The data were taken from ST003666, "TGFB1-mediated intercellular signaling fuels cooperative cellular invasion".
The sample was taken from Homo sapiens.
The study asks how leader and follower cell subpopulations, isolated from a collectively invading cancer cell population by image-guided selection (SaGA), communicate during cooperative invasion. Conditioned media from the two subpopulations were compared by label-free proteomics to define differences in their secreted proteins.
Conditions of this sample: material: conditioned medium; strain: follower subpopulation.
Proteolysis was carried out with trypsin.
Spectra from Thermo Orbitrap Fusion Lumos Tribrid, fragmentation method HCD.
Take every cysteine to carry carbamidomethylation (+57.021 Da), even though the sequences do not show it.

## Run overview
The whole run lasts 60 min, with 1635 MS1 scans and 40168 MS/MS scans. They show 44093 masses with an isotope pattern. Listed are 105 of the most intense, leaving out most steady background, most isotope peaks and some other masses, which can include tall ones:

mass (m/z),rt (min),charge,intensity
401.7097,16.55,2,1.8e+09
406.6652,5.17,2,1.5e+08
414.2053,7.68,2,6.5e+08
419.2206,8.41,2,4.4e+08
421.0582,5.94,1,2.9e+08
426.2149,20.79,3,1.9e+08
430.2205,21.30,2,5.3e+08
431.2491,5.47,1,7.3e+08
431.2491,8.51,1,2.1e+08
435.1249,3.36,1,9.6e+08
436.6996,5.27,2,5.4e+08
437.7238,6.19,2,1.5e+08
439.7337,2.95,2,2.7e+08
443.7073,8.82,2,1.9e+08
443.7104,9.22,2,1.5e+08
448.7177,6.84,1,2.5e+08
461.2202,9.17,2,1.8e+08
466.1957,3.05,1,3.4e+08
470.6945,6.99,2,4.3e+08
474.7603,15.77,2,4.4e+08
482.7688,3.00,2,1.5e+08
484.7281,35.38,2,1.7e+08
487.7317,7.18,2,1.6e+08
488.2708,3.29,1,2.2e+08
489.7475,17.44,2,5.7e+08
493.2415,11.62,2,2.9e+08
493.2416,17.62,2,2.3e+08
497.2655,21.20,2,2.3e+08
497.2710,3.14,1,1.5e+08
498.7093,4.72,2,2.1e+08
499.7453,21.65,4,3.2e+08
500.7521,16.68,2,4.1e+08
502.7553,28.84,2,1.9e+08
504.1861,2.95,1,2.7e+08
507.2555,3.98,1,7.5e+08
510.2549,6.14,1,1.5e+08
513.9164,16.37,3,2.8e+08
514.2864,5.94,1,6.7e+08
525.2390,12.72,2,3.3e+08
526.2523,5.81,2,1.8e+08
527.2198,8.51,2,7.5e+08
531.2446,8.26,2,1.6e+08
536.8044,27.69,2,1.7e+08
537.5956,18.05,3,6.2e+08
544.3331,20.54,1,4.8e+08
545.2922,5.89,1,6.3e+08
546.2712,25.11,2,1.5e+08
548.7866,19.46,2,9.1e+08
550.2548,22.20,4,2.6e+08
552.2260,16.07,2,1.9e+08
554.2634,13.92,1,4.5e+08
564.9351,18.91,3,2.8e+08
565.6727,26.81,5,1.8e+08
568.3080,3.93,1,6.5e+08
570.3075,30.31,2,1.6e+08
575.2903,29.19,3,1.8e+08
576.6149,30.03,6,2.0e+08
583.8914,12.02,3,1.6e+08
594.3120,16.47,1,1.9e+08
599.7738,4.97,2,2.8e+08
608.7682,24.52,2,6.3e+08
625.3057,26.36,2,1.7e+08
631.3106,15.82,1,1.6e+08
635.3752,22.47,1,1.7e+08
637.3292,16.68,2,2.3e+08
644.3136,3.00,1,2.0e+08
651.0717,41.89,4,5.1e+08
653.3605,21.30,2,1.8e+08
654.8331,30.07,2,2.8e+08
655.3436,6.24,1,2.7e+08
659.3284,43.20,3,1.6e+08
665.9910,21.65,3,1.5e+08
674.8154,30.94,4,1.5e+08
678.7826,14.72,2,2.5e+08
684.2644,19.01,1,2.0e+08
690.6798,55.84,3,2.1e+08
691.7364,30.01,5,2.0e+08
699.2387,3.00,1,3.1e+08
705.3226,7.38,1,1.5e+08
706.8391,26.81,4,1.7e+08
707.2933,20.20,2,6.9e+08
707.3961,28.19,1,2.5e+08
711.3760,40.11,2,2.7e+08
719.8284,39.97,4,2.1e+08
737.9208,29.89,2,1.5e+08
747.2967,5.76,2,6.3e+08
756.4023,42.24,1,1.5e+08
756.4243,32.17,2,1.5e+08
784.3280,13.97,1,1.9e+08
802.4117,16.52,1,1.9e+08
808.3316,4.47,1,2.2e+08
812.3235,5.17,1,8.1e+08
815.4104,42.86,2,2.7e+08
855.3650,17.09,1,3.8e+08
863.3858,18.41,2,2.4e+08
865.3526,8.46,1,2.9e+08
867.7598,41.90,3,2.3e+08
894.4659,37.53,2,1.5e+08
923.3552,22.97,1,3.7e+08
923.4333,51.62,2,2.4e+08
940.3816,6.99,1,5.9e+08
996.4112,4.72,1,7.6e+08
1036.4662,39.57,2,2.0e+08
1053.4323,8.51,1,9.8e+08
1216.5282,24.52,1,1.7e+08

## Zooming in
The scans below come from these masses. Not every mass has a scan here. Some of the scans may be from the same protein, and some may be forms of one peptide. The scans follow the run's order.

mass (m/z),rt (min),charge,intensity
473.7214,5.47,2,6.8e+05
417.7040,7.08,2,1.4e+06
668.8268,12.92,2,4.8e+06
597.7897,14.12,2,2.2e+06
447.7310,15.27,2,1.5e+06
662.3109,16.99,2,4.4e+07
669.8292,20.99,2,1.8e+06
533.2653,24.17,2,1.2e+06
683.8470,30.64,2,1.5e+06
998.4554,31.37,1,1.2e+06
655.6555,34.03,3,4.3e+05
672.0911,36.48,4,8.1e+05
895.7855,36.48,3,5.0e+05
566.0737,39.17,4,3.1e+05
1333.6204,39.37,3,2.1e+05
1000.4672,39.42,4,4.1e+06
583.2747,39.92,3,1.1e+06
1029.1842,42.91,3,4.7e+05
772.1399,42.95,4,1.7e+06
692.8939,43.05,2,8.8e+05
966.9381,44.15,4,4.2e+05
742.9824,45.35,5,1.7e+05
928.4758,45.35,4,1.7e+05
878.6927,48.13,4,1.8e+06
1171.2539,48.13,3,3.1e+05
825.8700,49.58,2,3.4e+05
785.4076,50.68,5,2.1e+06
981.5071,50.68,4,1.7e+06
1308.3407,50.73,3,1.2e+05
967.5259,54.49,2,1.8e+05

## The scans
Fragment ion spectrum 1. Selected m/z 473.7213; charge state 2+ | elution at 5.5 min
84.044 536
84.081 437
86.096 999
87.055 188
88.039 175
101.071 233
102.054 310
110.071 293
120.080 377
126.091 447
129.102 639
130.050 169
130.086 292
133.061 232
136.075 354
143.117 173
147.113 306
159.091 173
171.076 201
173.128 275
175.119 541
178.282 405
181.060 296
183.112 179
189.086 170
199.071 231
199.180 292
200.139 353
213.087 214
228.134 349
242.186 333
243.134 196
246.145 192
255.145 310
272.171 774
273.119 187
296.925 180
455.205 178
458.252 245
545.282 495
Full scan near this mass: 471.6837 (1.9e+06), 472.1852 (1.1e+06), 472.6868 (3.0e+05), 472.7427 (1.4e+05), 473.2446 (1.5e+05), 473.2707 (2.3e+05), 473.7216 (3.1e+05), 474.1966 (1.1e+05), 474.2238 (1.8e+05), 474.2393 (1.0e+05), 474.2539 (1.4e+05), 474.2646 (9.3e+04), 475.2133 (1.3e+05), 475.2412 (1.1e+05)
Identified fragments: 175.119 [y1], 272.171 [y2], 458.252 [y3], 545.282 [y4], 255.145 [y2-NH3], 199.071 [b2-H2O], 102.054 [a1], 189.086 [a2], 273.119 [internal-SGQ], 84.044 [E-H2O immonium], 101.071 [Q immonium], 159.091 [W immonium]
Best candidate: ESGQSWPR
Reliability: 98%
From: Prostaglandin E synthase 3 (PTGES3, Q15185)

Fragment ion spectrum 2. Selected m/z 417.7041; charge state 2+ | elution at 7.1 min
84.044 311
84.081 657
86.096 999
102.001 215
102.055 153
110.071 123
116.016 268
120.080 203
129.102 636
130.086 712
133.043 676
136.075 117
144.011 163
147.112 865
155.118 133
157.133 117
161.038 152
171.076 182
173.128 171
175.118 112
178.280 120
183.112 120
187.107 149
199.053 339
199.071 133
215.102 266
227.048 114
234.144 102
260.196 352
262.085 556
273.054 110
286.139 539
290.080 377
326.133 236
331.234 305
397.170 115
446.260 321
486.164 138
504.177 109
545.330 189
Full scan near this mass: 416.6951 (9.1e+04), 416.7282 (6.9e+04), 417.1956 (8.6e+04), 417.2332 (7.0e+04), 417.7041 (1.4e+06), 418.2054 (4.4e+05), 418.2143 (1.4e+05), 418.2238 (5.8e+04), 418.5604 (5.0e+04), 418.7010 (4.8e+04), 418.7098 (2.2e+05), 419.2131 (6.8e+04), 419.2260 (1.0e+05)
Identified fragments: 147.112 [y1], 260.196 [y2], 331.234 [y3], 446.260 [y4], 545.330 [y5], 290.080 [b2], 504.177 [b4], 129.102 [y1-H2O], 130.086 [y1-NH3], 486.164 [b4-H2O], 133.043 [a1], 262.085 [a2], 187.107 [internal-VD-CO], 215.102 [internal-VD], 286.139 [internal-VDA], 84.044 [E-H2O immonium], 84.081 [K-NH3 immonium], 86.096 [L/I immonium], 102.055 [E immonium]
Best candidate: CEVDALK
Reliability: 99%
From: Vimentin (VIM, P08670)

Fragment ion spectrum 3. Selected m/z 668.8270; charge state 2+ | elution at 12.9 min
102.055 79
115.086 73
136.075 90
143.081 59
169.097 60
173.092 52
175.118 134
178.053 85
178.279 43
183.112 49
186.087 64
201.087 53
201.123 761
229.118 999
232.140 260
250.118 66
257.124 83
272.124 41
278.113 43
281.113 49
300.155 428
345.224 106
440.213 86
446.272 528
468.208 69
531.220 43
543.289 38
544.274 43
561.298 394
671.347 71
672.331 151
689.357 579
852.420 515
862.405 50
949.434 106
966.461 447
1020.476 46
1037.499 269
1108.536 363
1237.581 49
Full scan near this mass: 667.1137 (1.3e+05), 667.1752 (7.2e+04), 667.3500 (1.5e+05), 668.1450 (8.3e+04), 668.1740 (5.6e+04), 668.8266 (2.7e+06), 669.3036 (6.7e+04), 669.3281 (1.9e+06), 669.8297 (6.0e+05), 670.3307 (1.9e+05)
Identified fragments: 175.118 [y1], 232.140 [y2], 345.224 [y3], 446.272 [y4], 561.298 [y5], 689.357 [y6], 852.420 [y7], 966.461 [y8], 1037.499 [y9], 1108.536 [y10], 1237.581 [y11], 229.118 [b2], 300.155 [b3], 543.289 [y5-H2O], 544.274 [y5-NH3], 671.347 [y6-H2O], 672.331 [y6-NH3], 949.434 [y8-NH3], 1020.476 [y9-NH3], 468.208 [b5-NH3], 201.123 [a2], 115.086 [internal-AA-CO], 143.081 [internal-AA], 173.092 [internal-EA-CO], 186.087 [internal-AN], 201.087 [internal-EA], 250.118 [internal-NY-CO], 257.124 [internal-AAN], 272.124 [internal-EAA], 278.113 [internal-NY], 102.055 [E immonium], 136.075 [Y immonium]
Best candidate: VEAANYQDTIGR
Reliability: 99%
From: Vimentin (VIM, P08670)

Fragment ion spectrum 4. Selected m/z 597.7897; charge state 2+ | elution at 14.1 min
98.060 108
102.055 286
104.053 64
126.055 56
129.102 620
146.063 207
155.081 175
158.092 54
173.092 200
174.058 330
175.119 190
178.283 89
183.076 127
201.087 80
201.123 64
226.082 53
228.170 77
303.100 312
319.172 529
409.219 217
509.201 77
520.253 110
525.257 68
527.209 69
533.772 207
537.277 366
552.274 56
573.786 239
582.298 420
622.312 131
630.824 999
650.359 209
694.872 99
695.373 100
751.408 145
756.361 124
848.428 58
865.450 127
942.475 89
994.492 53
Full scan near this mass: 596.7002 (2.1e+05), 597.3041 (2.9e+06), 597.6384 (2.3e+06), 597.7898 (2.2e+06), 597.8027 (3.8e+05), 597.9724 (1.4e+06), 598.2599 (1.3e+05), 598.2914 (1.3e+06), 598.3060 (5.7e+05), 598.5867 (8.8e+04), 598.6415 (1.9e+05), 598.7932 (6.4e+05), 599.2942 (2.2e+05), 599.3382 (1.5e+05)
Identified fragments: 175.119 [y1], 409.219 [y3], 537.277 [y4], 650.359 [y5], 751.408 [y6], 865.450 [y7], 994.492 [y8], 201.087 [b2], 158.092 [y1-NH3], 520.253 [y4-NH3], 848.428 [y7-NH3], 183.076 [b2-H2O], 527.209 [b5-H2O], 102.055 [a1], 173.092 [a2]
Best candidate: EAENTLQSFR
Reliability: 99%
From: Vimentin (VIM, P08670)

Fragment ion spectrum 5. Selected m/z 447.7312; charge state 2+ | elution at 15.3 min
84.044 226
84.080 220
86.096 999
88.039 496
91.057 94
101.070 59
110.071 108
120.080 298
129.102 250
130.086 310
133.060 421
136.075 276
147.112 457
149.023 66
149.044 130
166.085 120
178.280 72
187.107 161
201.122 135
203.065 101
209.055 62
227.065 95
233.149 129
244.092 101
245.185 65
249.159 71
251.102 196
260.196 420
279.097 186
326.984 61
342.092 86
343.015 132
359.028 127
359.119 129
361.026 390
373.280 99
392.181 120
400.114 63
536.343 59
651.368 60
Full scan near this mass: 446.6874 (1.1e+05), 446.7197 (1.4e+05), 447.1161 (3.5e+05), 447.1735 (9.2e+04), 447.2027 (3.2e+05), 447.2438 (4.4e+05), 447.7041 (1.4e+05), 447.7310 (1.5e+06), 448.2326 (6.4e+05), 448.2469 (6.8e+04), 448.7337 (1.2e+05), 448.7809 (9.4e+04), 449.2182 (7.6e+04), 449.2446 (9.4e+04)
Identified fragments: 147.112 [y1], 260.196 [y2], 373.280 [y3], 536.343 [y4], 651.368 [y5], 244.092 [b2], 359.119 [b3], 129.102 [y1-H2O], 130.086 [y1-NH3], 227.065 [b2-NH3], 342.092 [b3-NH3], 88.039 [a1], 251.102 [internal-DY-CO], 279.097 [internal-DY], 392.181 [internal-DYI], 84.044 [Q-NH3 immonium], 84.080 [K-NH3 immonium], 86.096 [L/I immonium], 101.070 [Q immonium], 136.075 [Y immonium]
Best candidate: DQDYILK
Reliability: 99%
From: Proliferation-associated protein 2G4 (PA2G4, Q9UQ80)

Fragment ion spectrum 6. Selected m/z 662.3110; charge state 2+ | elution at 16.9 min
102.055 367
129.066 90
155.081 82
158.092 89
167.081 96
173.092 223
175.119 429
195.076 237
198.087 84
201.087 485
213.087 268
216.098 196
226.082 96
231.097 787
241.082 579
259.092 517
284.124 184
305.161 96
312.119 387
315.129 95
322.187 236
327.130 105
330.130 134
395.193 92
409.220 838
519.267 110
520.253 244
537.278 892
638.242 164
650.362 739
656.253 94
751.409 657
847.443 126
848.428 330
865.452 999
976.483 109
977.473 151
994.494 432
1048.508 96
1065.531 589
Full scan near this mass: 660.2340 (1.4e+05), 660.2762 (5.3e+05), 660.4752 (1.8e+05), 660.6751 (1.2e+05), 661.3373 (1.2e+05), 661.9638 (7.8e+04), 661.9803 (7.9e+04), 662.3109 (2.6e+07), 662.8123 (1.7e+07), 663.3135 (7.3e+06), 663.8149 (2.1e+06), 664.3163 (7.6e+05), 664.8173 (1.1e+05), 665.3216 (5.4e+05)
Compared with scan 4, the neutral mass is about 129.04 Da heavier. Shared peaks include that scan's y1, y3, y4, y5, y6, y7 and y8. Moved by the same mass: scan 4's b2 to 330.130 (b3 here).
Identified fragments: 175.119 [y1], 322.187 [y2], 409.220 [y3], 537.278 [y4], 650.362 [y5], 751.409 [y6], 865.452 [y7], 994.494 [y8], 1065.531 [y9], 259.092 [b2], 330.130 [b3], 158.092 [y1-NH3], 305.161 [y2-NH3], 519.267 [y4-H2O], 520.253 [y4-NH3], 847.443 [y7-H2O], 848.428 [y7-NH3], 976.483 [y8-H2O], 977.473 [y8-NH3], 1048.508 [y9-NH3], 241.082 [b2-H2O], 312.119 [b3-H2O], 656.253 [b6-H2O], 102.055 [a1], 231.097 [a2], 173.092 [internal-EA-CO], 198.087 [internal-NT-H2O], 201.087 [internal-EA], 216.098 [internal-NT], 315.129 [internal-AEN]
Best candidate: EEAENTLQSFR
Reliability: 99%
From: Vimentin (VIM, P08670)

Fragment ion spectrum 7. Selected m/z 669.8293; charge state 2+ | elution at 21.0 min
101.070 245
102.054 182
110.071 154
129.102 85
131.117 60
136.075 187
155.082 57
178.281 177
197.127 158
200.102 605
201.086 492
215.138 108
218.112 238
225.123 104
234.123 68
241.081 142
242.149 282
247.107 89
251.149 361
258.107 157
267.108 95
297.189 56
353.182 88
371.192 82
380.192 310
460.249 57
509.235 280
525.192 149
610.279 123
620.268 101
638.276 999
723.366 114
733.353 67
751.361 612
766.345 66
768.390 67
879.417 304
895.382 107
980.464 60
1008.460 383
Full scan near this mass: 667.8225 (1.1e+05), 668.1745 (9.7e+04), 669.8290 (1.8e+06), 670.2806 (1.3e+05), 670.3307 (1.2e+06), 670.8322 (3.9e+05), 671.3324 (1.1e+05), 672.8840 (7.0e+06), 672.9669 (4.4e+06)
Identified fragments: 218.112 [y2], 251.149 [b2], 380.192 [b3], 509.235 [b4], 638.276 [b5], 751.361 [b6], 879.417 [b7], 1008.460 [b8], 200.102 [y2-H2O], 201.086 [y2-NH3], 620.268 [b5-H2O], 733.353 [b6-H2O], 610.279 [a5], 723.366 [a6], 980.464 [a8], 242.149 [internal-IQ], 258.107 [internal-QE], 267.108 [internal-HE], 353.182 [internal-EIQ-H2O], 371.192 [internal-EIQ], 525.192 [internal-HEEE], 101.070 [Q immonium], 102.054 [E immonium], 110.071 [H immonium]
Best candidate: LHEEEIQELQA
Reliability: 99%
From: Vimentin (VIM, P08670)

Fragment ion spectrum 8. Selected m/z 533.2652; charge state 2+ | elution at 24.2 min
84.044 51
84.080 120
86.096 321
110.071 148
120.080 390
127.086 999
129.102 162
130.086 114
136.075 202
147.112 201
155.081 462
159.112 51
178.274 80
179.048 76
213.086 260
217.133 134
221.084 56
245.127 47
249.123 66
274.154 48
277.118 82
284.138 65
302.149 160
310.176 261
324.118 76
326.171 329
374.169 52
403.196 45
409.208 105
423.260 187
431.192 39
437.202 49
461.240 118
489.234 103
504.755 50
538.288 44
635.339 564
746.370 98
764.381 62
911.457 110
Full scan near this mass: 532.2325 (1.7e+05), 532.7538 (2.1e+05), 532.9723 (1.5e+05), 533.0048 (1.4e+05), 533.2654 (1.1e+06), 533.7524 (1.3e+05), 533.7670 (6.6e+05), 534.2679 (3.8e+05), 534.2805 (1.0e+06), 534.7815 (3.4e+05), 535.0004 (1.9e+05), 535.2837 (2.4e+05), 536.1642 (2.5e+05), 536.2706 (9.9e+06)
Identified fragments: 147.112 [y1], 310.176 [y2], 423.260 [y3], 538.288 [y4], 635.339 [y5], 764.381 [y6], 911.457 [y7], 504.755 [y8++], 155.081 [b2], 302.149 [b3], 431.192 [b4], 129.102 [y1-H2O], 130.086 [y1-NH3], 746.370 [y6-H2O], 284.138 [b3-H2O], 127.086 [a2], 274.154 [a3], 403.196 [a4], 213.086 [internal-PD], 217.133 [internal-PF-CO], 245.127 [internal-PF], 249.123 [internal-FE-CO], 277.118 [internal-FE], 326.171 [internal-PDL], 374.169 [internal-PFE], 489.234 [internal-PDLY], 84.044 [E-H2O immonium], 84.080 [K-NH3 immonium], 86.096 [L/I immonium], 120.080 [F immonium], 136.075 [Y immonium]
Best candidate: GPFEPDLYK
Reliability: 99%
From: Proliferation-associated protein 2G4 (PA2G4, Q9UQ80)

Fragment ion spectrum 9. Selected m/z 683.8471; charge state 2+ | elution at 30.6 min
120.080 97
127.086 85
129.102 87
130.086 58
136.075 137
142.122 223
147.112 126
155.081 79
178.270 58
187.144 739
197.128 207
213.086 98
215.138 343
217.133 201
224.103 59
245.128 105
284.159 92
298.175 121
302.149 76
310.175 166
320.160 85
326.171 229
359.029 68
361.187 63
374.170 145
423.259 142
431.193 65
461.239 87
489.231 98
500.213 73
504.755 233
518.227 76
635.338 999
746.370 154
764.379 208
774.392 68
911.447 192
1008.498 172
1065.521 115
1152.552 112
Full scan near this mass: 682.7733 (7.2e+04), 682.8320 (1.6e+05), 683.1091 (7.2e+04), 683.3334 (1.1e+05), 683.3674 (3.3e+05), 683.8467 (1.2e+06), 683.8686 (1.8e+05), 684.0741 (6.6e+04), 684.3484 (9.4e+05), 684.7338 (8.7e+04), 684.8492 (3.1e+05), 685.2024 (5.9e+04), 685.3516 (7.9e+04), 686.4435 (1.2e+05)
Compared with scan 8, the neutral mass is about 301.16 Da heavier. Recurring here: that scan's y1, y2, y3, y5, y6, y7 and y8++.
Identified fragments: 147.112 [y1], 310.175 [y2], 423.259 [y3], 635.338 [y5], 764.379 [y6], 911.447 [y7], 1008.498 [y8], 504.755 [y8++], 1065.521 [y9], 1152.552 [y10], 215.138 [b2], 129.102 [y1-H2O], 130.086 [y1-NH3], 746.370 [y6-H2O], 197.128 [b2-H2O], 284.159 [b3-H2O], 187.144 [a2], 127.086 [internal-GP-CO], 155.081 [internal-GP], 213.086 [internal-PD], 217.133 [internal-PF-CO], 245.128 [internal-PF], 302.149 [internal-GPF], 326.171 [internal-PDL], 374.170 [internal-PFE], 431.193 [internal-GPFE], 489.231 [internal-PDLY], 120.080 [F immonium], 136.075 [Y immonium]
Best candidate: ITSGPFEPDLYK
Reliability: 99%
From: Proliferation-associated protein 2G4 (PA2G4, Q9UQ80)

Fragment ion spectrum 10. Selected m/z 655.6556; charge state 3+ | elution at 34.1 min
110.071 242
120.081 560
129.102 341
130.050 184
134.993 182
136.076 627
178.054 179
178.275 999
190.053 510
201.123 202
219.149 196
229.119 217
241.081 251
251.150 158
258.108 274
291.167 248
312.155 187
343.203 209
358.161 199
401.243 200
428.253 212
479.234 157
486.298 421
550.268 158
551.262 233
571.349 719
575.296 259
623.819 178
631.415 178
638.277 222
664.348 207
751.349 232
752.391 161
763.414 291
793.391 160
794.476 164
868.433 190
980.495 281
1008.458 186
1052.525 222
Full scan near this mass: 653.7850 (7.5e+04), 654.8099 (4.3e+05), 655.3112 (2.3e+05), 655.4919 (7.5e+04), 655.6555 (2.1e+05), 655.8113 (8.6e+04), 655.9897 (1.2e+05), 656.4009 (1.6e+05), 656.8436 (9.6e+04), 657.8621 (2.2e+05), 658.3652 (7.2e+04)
Against scan 7, the neutral mass is about 626.30 Da heavier. Shared peaks include that scan's b2, b5, b6 and b8.
Identified fragments: 251.150 [b2], 638.277 [b5], 751.349 [b6], 1008.458 [b8], 130.050 [y1-NH3], 258.108 [y2-H2O], 110.071 [H immonium]
Best candidate: LHEEEIQELQAQIQEQ
Reliability: 65%
Other possibilities: something unlisted [35%]
From: Vimentin (VIM, P08670), if the peptide is right

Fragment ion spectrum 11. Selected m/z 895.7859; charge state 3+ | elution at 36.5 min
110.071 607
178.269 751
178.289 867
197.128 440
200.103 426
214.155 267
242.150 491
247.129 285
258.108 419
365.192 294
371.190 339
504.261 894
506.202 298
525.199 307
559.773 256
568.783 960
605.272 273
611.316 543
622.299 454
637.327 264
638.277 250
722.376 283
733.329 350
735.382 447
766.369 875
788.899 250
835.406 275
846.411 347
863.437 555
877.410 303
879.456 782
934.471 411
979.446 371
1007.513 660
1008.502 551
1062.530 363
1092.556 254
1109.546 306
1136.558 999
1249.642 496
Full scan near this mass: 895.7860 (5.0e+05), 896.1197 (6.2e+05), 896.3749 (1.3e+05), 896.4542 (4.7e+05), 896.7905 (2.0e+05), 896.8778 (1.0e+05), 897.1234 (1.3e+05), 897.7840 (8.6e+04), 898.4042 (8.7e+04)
Identified fragments: 247.129 [y2], 611.316 [y5], 1109.546 [y9], 637.327 [b5], 766.369 [b6], 879.456 [b7], 1007.513 [b8], 504.261 [b8++], 1136.558 [b9], 568.783 [b9++], 1249.642 [b10], 788.899 [b13++], 979.446 [y8-NH3], 559.773 [b9-H2O++], 200.103 [internal-QA], 214.155 [internal-IQ-CO], 242.150 [internal-IQ], 258.108 [internal-QE], 365.192 [internal-QHV], 371.190 [internal-EIQ], 110.071 [H immonium]
Best candidate: KLHEEEIQELQAQIQEQHVQID
Reliability: 90%
From: Vimentin (VIM, P08670)

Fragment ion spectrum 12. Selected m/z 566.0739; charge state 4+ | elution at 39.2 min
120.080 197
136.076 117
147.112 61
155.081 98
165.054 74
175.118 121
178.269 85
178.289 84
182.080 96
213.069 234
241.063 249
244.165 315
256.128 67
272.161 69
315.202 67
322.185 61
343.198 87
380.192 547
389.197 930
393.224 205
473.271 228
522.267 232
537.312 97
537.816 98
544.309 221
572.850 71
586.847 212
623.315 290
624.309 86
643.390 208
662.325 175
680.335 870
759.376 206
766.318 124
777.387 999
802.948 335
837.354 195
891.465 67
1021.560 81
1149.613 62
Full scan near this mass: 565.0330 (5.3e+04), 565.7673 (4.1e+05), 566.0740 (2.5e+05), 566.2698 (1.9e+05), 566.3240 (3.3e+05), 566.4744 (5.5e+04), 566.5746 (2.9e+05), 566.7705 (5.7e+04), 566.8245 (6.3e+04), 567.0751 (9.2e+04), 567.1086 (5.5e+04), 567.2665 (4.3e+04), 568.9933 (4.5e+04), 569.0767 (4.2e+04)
Identified fragments: 147.112 [y1], 244.165 [y2], 315.202 [y3], 473.271 [y5], 544.309 [y6], 272.161 [b3], 343.198 [b4], 537.312 [b10++], 586.847 [b11++], 643.390 [b12++], 802.948 [b15++], 120.080 [F immonium], 537.816 [b10++ isotope]
Best candidate: SALALQHRPVVLFGDLAGTAPK
Reliability: 99%
From: Epididymis-specific alpha-mannosidase (MAN2B2, Q9Y2E5)

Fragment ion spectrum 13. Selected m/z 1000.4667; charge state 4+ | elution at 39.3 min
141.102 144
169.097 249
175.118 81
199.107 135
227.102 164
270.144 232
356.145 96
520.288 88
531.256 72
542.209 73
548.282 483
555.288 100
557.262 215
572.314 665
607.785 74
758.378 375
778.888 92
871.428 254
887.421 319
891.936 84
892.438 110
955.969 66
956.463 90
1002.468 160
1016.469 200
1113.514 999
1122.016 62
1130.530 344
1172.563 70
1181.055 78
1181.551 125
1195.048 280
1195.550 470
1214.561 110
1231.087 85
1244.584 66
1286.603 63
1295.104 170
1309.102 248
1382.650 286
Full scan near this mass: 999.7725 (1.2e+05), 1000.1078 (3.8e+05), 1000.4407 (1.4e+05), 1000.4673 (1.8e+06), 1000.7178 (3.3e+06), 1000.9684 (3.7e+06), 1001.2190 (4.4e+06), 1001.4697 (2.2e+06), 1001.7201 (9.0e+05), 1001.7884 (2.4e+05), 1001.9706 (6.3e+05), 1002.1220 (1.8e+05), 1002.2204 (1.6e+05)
Identified fragments: 175.118 [y1], 572.314 [y5], 758.378 [y7], 887.421 [y8], 1016.469 [y9], 1113.514 [y10], 557.262 [y10++], 1214.561 [y11], 607.785 [y11++], 1382.650 [y13], 548.282 [b4], 871.428 [b7], 1002.468 [b8], 778.888 [b13++], 891.936 [b15++], 955.969 [b16++], 1130.530 [b19++], 1195.048 [b20++], 1244.584 [b21++], 1309.102 [b22++], 555.288 [y5-NH3], 531.256 [b4-NH3], 1122.016 [b19-NH3++], 520.288 [a4], 141.102 [internal-PA-CO], 169.097 [internal-PA], 199.107 [internal-TP], 227.102 [internal-EP], 270.144 [internal-PAT], 356.145 [internal-PEE], 542.209 [internal-PEEGE], 892.438 [b15++ isotope], 956.463 [b16++ isotope], 1195.550 [b20++ isotope]
Best candidate: RYVEPPEMIGPMRPEQFSDEVEPATPEEGEPATQR
Reliability: 99%
From: G antigen 13 (GAGE13, Q4V321) (or a close relative)

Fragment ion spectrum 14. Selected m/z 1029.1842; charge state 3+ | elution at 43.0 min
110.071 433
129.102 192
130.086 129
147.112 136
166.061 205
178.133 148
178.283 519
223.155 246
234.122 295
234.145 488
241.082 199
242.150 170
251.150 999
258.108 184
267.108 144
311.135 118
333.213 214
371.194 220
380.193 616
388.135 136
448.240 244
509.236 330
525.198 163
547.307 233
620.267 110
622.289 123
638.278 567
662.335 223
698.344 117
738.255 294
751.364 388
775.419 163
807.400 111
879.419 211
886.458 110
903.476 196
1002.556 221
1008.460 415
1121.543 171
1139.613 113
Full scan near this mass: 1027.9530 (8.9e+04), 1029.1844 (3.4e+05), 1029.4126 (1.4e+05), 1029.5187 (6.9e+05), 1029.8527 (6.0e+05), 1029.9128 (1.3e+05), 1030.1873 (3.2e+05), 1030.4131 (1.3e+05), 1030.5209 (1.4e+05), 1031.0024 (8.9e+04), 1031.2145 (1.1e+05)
Compared with scan 7, this peptide measures about 1746.89 Da heavier. Recurring here: scan 7's b2, b3, b4, b5, b6, b7 and b8.
Identified fragments: 147.112 [y1], 234.145 [y2], 333.213 [y3], 448.240 [y4], 547.307 [y5], 662.335 [y6], 775.419 [y7], 903.476 [y8], 1002.556 [y9], 1139.613 [y10], 251.150 [b2], 380.193 [b3], 509.236 [b4], 638.278 [b5], 751.364 [b6], 879.419 [b7], 1008.460 [b8], 1121.543 [b9], 129.102 [y1-H2O], 130.086 [y1-NH3], 886.458 [y8-NH3], 620.267 [b5-H2O], 223.155 [a2], 242.150 [internal-IQ], 258.108 [internal-QE], 267.108 [internal-HE], 371.194 [internal-EIQ], 388.135 [internal-EEE], 110.071 [H immonium]
Best candidate: LHEEEIQELQAQIQEQHVQIDVDVSK
Reliability: 99%
From: Vimentin (VIM, P08670)

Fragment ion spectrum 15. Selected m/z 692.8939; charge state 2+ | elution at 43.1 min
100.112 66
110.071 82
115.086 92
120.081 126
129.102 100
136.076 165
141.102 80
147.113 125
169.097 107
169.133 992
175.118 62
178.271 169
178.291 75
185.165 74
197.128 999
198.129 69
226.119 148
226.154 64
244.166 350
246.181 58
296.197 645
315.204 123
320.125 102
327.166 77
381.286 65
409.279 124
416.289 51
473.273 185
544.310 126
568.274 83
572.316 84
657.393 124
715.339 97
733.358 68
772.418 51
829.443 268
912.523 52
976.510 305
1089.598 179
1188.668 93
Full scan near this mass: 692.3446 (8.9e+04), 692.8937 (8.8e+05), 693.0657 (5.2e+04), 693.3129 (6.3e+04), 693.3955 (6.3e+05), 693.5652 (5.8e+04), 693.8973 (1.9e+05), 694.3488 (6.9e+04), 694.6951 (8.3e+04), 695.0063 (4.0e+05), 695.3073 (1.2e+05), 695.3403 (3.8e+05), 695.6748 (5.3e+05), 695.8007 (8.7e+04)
Compared with scan 12, this peptide measures about 876.49 Da lighter. Recurring here: that scan's y1, y2, y3, y5 and y6.
Identified fragments: 147.113 [y1], 244.166 [y2], 315.204 [y3], 473.273 [y5], 544.310 [y6], 657.393 [y7], 772.418 [y8], 829.443 [y9], 976.510 [y10], 1089.598 [y11], 1188.668 [y12], 197.128 [b2], 296.197 [b3], 409.279 [b4], 912.523 [b9], 129.102 [y1-H2O], 226.154 [y2-H2O], 169.133 [a2], 381.286 [a4], 141.102 [internal-AP-CO], 169.097 [internal-AP], 320.125 [internal-FGD], 327.166 [internal-GTAP], 120.081 [F immonium]
Best candidate: PVVLFGDLAGTAPK
Reliability: 99%
From: Epididymis-specific alpha-mannosidase (MAN2B2, Q9Y2E5)

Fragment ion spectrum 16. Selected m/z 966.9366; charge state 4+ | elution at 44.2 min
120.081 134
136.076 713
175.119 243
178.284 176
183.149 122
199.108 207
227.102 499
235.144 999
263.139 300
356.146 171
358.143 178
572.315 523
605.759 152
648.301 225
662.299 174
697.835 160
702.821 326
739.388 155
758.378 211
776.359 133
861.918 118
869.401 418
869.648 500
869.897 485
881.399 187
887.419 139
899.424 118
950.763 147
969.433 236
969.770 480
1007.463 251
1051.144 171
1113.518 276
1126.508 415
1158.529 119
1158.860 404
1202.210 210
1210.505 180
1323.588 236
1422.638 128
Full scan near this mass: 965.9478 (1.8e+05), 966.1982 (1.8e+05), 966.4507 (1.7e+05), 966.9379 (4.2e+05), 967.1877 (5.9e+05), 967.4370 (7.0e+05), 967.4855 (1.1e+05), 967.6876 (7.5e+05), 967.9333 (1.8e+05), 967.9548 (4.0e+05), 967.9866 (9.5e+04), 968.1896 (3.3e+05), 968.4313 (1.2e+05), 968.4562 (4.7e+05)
Identified fragments: 175.119 [y1], 572.315 [y5], 758.378 [y7], 887.419 [y8], 881.399 [y16++], 969.433 [y26+++], 1158.529 [y31+++], 263.139 [b2], 1113.518 [b10], 235.144 [a2], 199.108 [internal-TP], 227.102 [internal-EP], 356.146 [internal-PEE], 358.143 [internal-PEM], 120.081 [F immonium], 136.076 [Y immonium], 969.770 [y26+++ isotope], 1158.860 [y31+++ isotope]
Best candidate: YVEPPEMIGPMRPEQFSDEVEPATPEEGEPATQR with a sodium ion in place of a proton (+21.982 Da) (unlocalised)
Reliability: 40%
Other possibilities: something unlisted [60%]
From: G antigen 13 (GAGE13, Q4V321) (or a close relative), if the peptide is right

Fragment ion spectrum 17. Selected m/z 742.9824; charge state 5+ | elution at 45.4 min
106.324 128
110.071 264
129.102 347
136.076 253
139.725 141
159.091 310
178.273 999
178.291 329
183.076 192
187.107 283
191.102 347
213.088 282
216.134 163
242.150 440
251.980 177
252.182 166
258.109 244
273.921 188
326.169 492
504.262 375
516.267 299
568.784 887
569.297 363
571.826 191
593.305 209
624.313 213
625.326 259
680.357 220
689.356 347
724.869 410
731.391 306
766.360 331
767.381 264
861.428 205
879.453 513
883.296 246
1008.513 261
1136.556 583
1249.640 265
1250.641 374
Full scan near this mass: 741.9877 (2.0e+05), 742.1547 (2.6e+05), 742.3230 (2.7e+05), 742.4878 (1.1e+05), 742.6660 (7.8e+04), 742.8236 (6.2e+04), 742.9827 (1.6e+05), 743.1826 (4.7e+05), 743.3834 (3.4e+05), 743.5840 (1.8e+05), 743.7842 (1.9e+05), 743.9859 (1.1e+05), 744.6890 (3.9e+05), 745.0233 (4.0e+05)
Against scan 11, this peptide measures about 1025.54 Da heavier. Recurring here: scan 11's b6, b7, b8++, b9, b9++ and b10.
Identified fragments: 191.102 [y2], 516.267 [y5], 731.391 [y7], 766.360 [b6], 879.453 [b7], 504.262 [b8++], 1136.556 [b9], 568.784 [b9++], 1249.640 [b10], 625.326 [b10++], 689.356 [b11++], 724.869 [b12++], 680.357 [b11-H2O++], 187.107 [internal-VS], 213.088 [internal-PD], 216.134 [internal-SK], 242.150 [internal-IQ], 258.109 [internal-QE], 326.169 [internal-PDL], 110.071 [H immonium], 1250.641 [b10 isotope]
Best candidate: KLHEEEIQELQAQIQEQHVQIDVDVSKPDLTA
Reliability: 90%
From: Vimentin (VIM, P08670)

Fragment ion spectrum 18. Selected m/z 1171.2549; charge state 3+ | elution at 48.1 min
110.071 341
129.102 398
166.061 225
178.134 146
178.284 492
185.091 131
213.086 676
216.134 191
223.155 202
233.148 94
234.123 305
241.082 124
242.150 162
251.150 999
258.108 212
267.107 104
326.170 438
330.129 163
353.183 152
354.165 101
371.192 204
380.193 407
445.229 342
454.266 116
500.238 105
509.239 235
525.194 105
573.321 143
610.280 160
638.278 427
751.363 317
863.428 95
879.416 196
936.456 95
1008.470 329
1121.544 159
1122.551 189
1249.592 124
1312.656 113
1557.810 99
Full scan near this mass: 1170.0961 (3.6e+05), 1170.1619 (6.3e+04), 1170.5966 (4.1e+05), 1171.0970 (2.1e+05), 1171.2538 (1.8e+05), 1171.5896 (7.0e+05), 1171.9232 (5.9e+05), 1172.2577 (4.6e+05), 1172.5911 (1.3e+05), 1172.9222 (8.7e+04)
Relative to scan 14, this peptide measures about 426.21 Da heavier. Shared peaks include that scan's b2, b3, b4, b5, b6, b7, b8 and b9. Shifted by that mass: scan 14's y1 to 573.321 (y5 here).
Identified fragments: 233.148 [y2], 445.229 [y4], 573.321 [y5], 251.150 [b2], 380.193 [b3], 509.239 [b4], 638.278 [b5], 751.363 [b6], 879.416 [b7], 1008.470 [b8], 1121.544 [b9], 1249.592 [b10], 1312.656 [y12-NH3], 1557.810 [y27-H2O++], 223.155 [a2], 610.280 [a5], 185.091 [internal-PD-CO], 213.086 [internal-PD], 216.134 [internal-SK], 242.150 [internal-IQ], 258.108 [internal-QE], 267.107 [internal-HE], 326.170 [internal-PDL], 330.129 [internal-DVD], 353.183 [internal-EIQ-H2O], 371.192 [internal-EIQ], 454.266 [internal-KPDL], 500.238 [internal-EEIQ], 525.194 [internal-HEEE], 110.071 [H immonium], 1122.551 [b9 isotope]
Best candidate: LHEEEIQELQAQIQEQHVQIDVDVSKPDLT
Reliability: 90%
From: Vimentin (VIM, P08670)

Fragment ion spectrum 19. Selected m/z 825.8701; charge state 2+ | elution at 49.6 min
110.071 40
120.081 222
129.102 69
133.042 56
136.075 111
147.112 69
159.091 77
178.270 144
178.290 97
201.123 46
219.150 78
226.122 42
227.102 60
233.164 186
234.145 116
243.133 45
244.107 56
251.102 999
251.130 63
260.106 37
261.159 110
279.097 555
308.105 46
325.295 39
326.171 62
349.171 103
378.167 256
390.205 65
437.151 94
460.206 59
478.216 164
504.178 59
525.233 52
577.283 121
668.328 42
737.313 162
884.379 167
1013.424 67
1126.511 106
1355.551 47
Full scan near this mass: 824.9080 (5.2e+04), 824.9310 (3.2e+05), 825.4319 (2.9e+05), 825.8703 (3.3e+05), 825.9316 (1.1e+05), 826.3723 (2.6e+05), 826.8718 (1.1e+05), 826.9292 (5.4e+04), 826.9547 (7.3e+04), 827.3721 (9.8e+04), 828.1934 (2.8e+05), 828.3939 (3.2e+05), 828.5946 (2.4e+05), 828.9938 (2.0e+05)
Identified fragments: 147.112 [y1], 234.145 [y2], 349.171 [y3], 478.216 [y4], 577.283 [y5], 737.313 [y6], 884.379 [y7], 1013.424 [y8], 1126.511 [y9], 279.097 [b2], 378.167 [b3], 525.233 [b4], 129.102 [y1-H2O], 460.206 [y4-H2O], 251.102 [a2], 233.164 [internal-FI-CO], 243.133 [internal-IE], 260.106 [internal-CV], 261.159 [internal-FI], 308.105 [internal-FC], 390.205 [internal-FIE], 437.151 [internal-EFC], 504.178 [internal-CVED], 120.081 [F immonium], 133.042 [C(cam) immonium], 136.075 [Y immonium]
Best candidate: DYVFIEFCVEDSK
Reliability: 99%
From: Prostaglandin E synthase 3 (PTGES3, Q15185)

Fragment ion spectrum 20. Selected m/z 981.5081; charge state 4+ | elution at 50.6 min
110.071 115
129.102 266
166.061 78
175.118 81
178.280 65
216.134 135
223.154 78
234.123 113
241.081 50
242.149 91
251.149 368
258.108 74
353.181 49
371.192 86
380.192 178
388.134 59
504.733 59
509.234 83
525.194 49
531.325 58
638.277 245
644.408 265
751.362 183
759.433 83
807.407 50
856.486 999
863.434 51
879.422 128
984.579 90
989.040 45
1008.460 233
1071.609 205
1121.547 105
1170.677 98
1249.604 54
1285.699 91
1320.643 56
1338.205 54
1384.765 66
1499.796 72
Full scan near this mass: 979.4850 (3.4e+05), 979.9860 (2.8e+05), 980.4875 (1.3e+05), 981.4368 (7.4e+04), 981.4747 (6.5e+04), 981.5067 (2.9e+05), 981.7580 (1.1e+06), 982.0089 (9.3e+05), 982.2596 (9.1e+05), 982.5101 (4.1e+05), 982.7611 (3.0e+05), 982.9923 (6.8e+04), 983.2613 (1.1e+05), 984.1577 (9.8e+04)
Relative to scan 18, this peptide measures about 411.26 Da heavier. Recurring here: that scan's b3, b4, b5, b6, b7, b8, b9 and b10. Shifted by that mass: that scan's y2 to 644.408 (y6 here), y4 to 856.486 (y8 here), y5 to 984.579 (y9 here).
Identified fragments: 175.118 [y1], 531.325 [y5], 644.408 [y6], 759.433 [y7], 856.486 [y8], 984.579 [y9], 1071.609 [y10], 1170.677 [y11], 1285.699 [y12], 1384.765 [y13], 1499.796 [y14], 989.040 [y18++], 251.149 [b2], 380.192 [b3], 509.234 [b4], 638.277 [b5], 751.362 [b6], 879.422 [b7], 1008.460 [b8], 504.733 [b8++], 1121.547 [b9], 1249.604 [b10], 1320.643 [b11], 223.154 [a2], 216.134 [internal-SK], 242.149 [internal-IQ], 258.108 [internal-QE], 353.181 [internal-EIQ-H2O], 371.192 [internal-EIQ], 388.134 [internal-EEE], 525.194 [internal-HEEE], 110.071 [H immonium]
Best candidate: LHEEEIQELQAQIQEQHVQIDVDVSKPDLTAALR
Reliability: 99%
From: Vimentin (VIM, P08670)

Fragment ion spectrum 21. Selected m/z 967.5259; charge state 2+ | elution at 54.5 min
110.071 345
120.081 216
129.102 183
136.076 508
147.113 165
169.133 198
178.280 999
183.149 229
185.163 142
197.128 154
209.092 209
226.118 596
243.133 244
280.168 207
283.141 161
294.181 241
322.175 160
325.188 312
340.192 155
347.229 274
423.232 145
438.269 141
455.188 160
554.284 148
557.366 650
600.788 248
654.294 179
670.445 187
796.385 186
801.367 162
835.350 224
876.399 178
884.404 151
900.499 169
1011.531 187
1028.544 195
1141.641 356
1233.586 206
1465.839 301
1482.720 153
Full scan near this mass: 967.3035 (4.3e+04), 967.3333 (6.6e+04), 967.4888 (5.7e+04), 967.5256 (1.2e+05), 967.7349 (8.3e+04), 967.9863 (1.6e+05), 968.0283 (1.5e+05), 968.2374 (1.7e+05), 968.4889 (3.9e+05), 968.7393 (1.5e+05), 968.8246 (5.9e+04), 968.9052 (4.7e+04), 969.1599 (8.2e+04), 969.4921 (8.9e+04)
Identified fragments: 147.113 [y1], 347.229 [y3], 557.366 [y5], 670.445 [y6], 900.499 [y8], 1028.544 [y9], 1141.641 [y10], 1465.839 [y13], 340.192 [b3], 129.102 [y1-H2O], 1011.531 [y9-NH3], 209.092 [b2-H2O], 322.175 [b3-H2O], 325.188 [internal-PQV], 438.269 [internal-PQVL]
Best candidate: EPLEPQVLQDDLPISLK
Reliability: 99%
From: Disintegrin and metalloproteinase domain-containing protein 15 (ADAM15, Q13444)

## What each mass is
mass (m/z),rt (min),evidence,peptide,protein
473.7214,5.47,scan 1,ESGQSWPR,PTGES3
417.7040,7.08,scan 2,CEVDALK,VIM
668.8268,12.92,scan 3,VEAANYQDTIGR,VIM
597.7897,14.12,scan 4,EAENTLQSFR,VIM
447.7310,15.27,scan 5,DQDYILK,PA2G4
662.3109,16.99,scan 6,EEAENTLQSFR,VIM
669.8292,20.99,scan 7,LHEEEIQELQA,VIM
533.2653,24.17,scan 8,GPFEPDLYK,PA2G4
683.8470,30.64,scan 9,ITSGPFEPDLYK,PA2G4
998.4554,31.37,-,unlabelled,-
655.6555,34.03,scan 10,LHEEEIQELQAQIQEQ (uncertain),"VIM, if the peptide is right"
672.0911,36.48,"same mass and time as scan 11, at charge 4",KLHEEEIQELQAQIQEQHVQID,VIM
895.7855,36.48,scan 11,KLHEEEIQELQAQIQEQHVQID,VIM
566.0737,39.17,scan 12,SALALQHRPVVLFGDLAGTAPK,MAN2B2
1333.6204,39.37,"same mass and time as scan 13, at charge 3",RYVEPPEMIGPMRPEQFSDEVEPATPEEGEPATQR,GAGE13 (or a close relative)
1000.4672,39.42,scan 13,RYVEPPEMIGPMRPEQFSDEVEPATPEEGEPATQR,GAGE13 (or a close relative)
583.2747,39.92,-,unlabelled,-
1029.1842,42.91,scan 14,LHEEEIQELQAQIQEQHVQIDVDVSK,VIM
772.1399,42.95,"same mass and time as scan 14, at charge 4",LHEEEIQELQAQIQEQHVQIDVDVSK,VIM
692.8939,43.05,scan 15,PVVLFGDLAGTAPK,MAN2B2
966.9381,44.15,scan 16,YVEPPEMIGPMRPEQFSDEVEPATPEEGEPATQR with a sodium ion in place of a proton (+21.982 Da) (unlocalised) (only a guess),"GAGE13 (or a close relative), if the peptide is right"
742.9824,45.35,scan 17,KLHEEEIQELQAQIQEQHVQIDVDVSKPDLTA,VIM
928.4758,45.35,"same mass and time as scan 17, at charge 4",KLHEEEIQELQAQIQEQHVQIDVDVSKPDLTA,VIM
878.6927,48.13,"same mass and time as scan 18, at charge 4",LHEEEIQELQAQIQEQHVQIDVDVSKPDLT,VIM
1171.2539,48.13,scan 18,LHEEEIQELQAQIQEQHVQIDVDVSKPDLT,VIM
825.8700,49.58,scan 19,DYVFIEFCVEDSK,PTGES3
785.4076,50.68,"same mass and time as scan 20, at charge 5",LHEEEIQELQAQIQEQHVQIDVDVSKPDLTAALR,VIM
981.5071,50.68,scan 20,LHEEEIQELQAQIQEQHVQIDVDVSKPDLTAALR,VIM
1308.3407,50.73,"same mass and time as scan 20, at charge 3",LHEEEIQELQAQIQEQHVQIDVDVSKPDLTAALR,VIM
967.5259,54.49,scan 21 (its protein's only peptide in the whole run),EPLEPQVLQDDLPISLK,ADAM15 (rests on one peptide)

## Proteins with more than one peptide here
- Scans 1 and 19: 2 peptides of Prostaglandin E synthase 3 (PTGES3, Q15185). These scans cover residues 13-25 and 81-88 of its 160 residues.
- Scans 2, 3, 4, 6, 7, 11, 14, 17, 18 and 20: 10 peptides of Vimentin (VIM, P08670). These scans cover residues 197-207, 236-270, 328-334 and 353-364 of its 466 residues. Scan 10 may belong here too.
- Scans 5, 8 and 9: 3 peptides of Proliferation-associated protein 2G4 (PA2G4, Q9UQ80). These scans cover residues 95-101 and 333-344 of its 394 residues.
- Scans 12 and 15: 2 peptides of Epididymis-specific alpha-mannosidase (MAN2B2, Q9Y2E5). These scans cover residues 838-859 of its 1009 residues.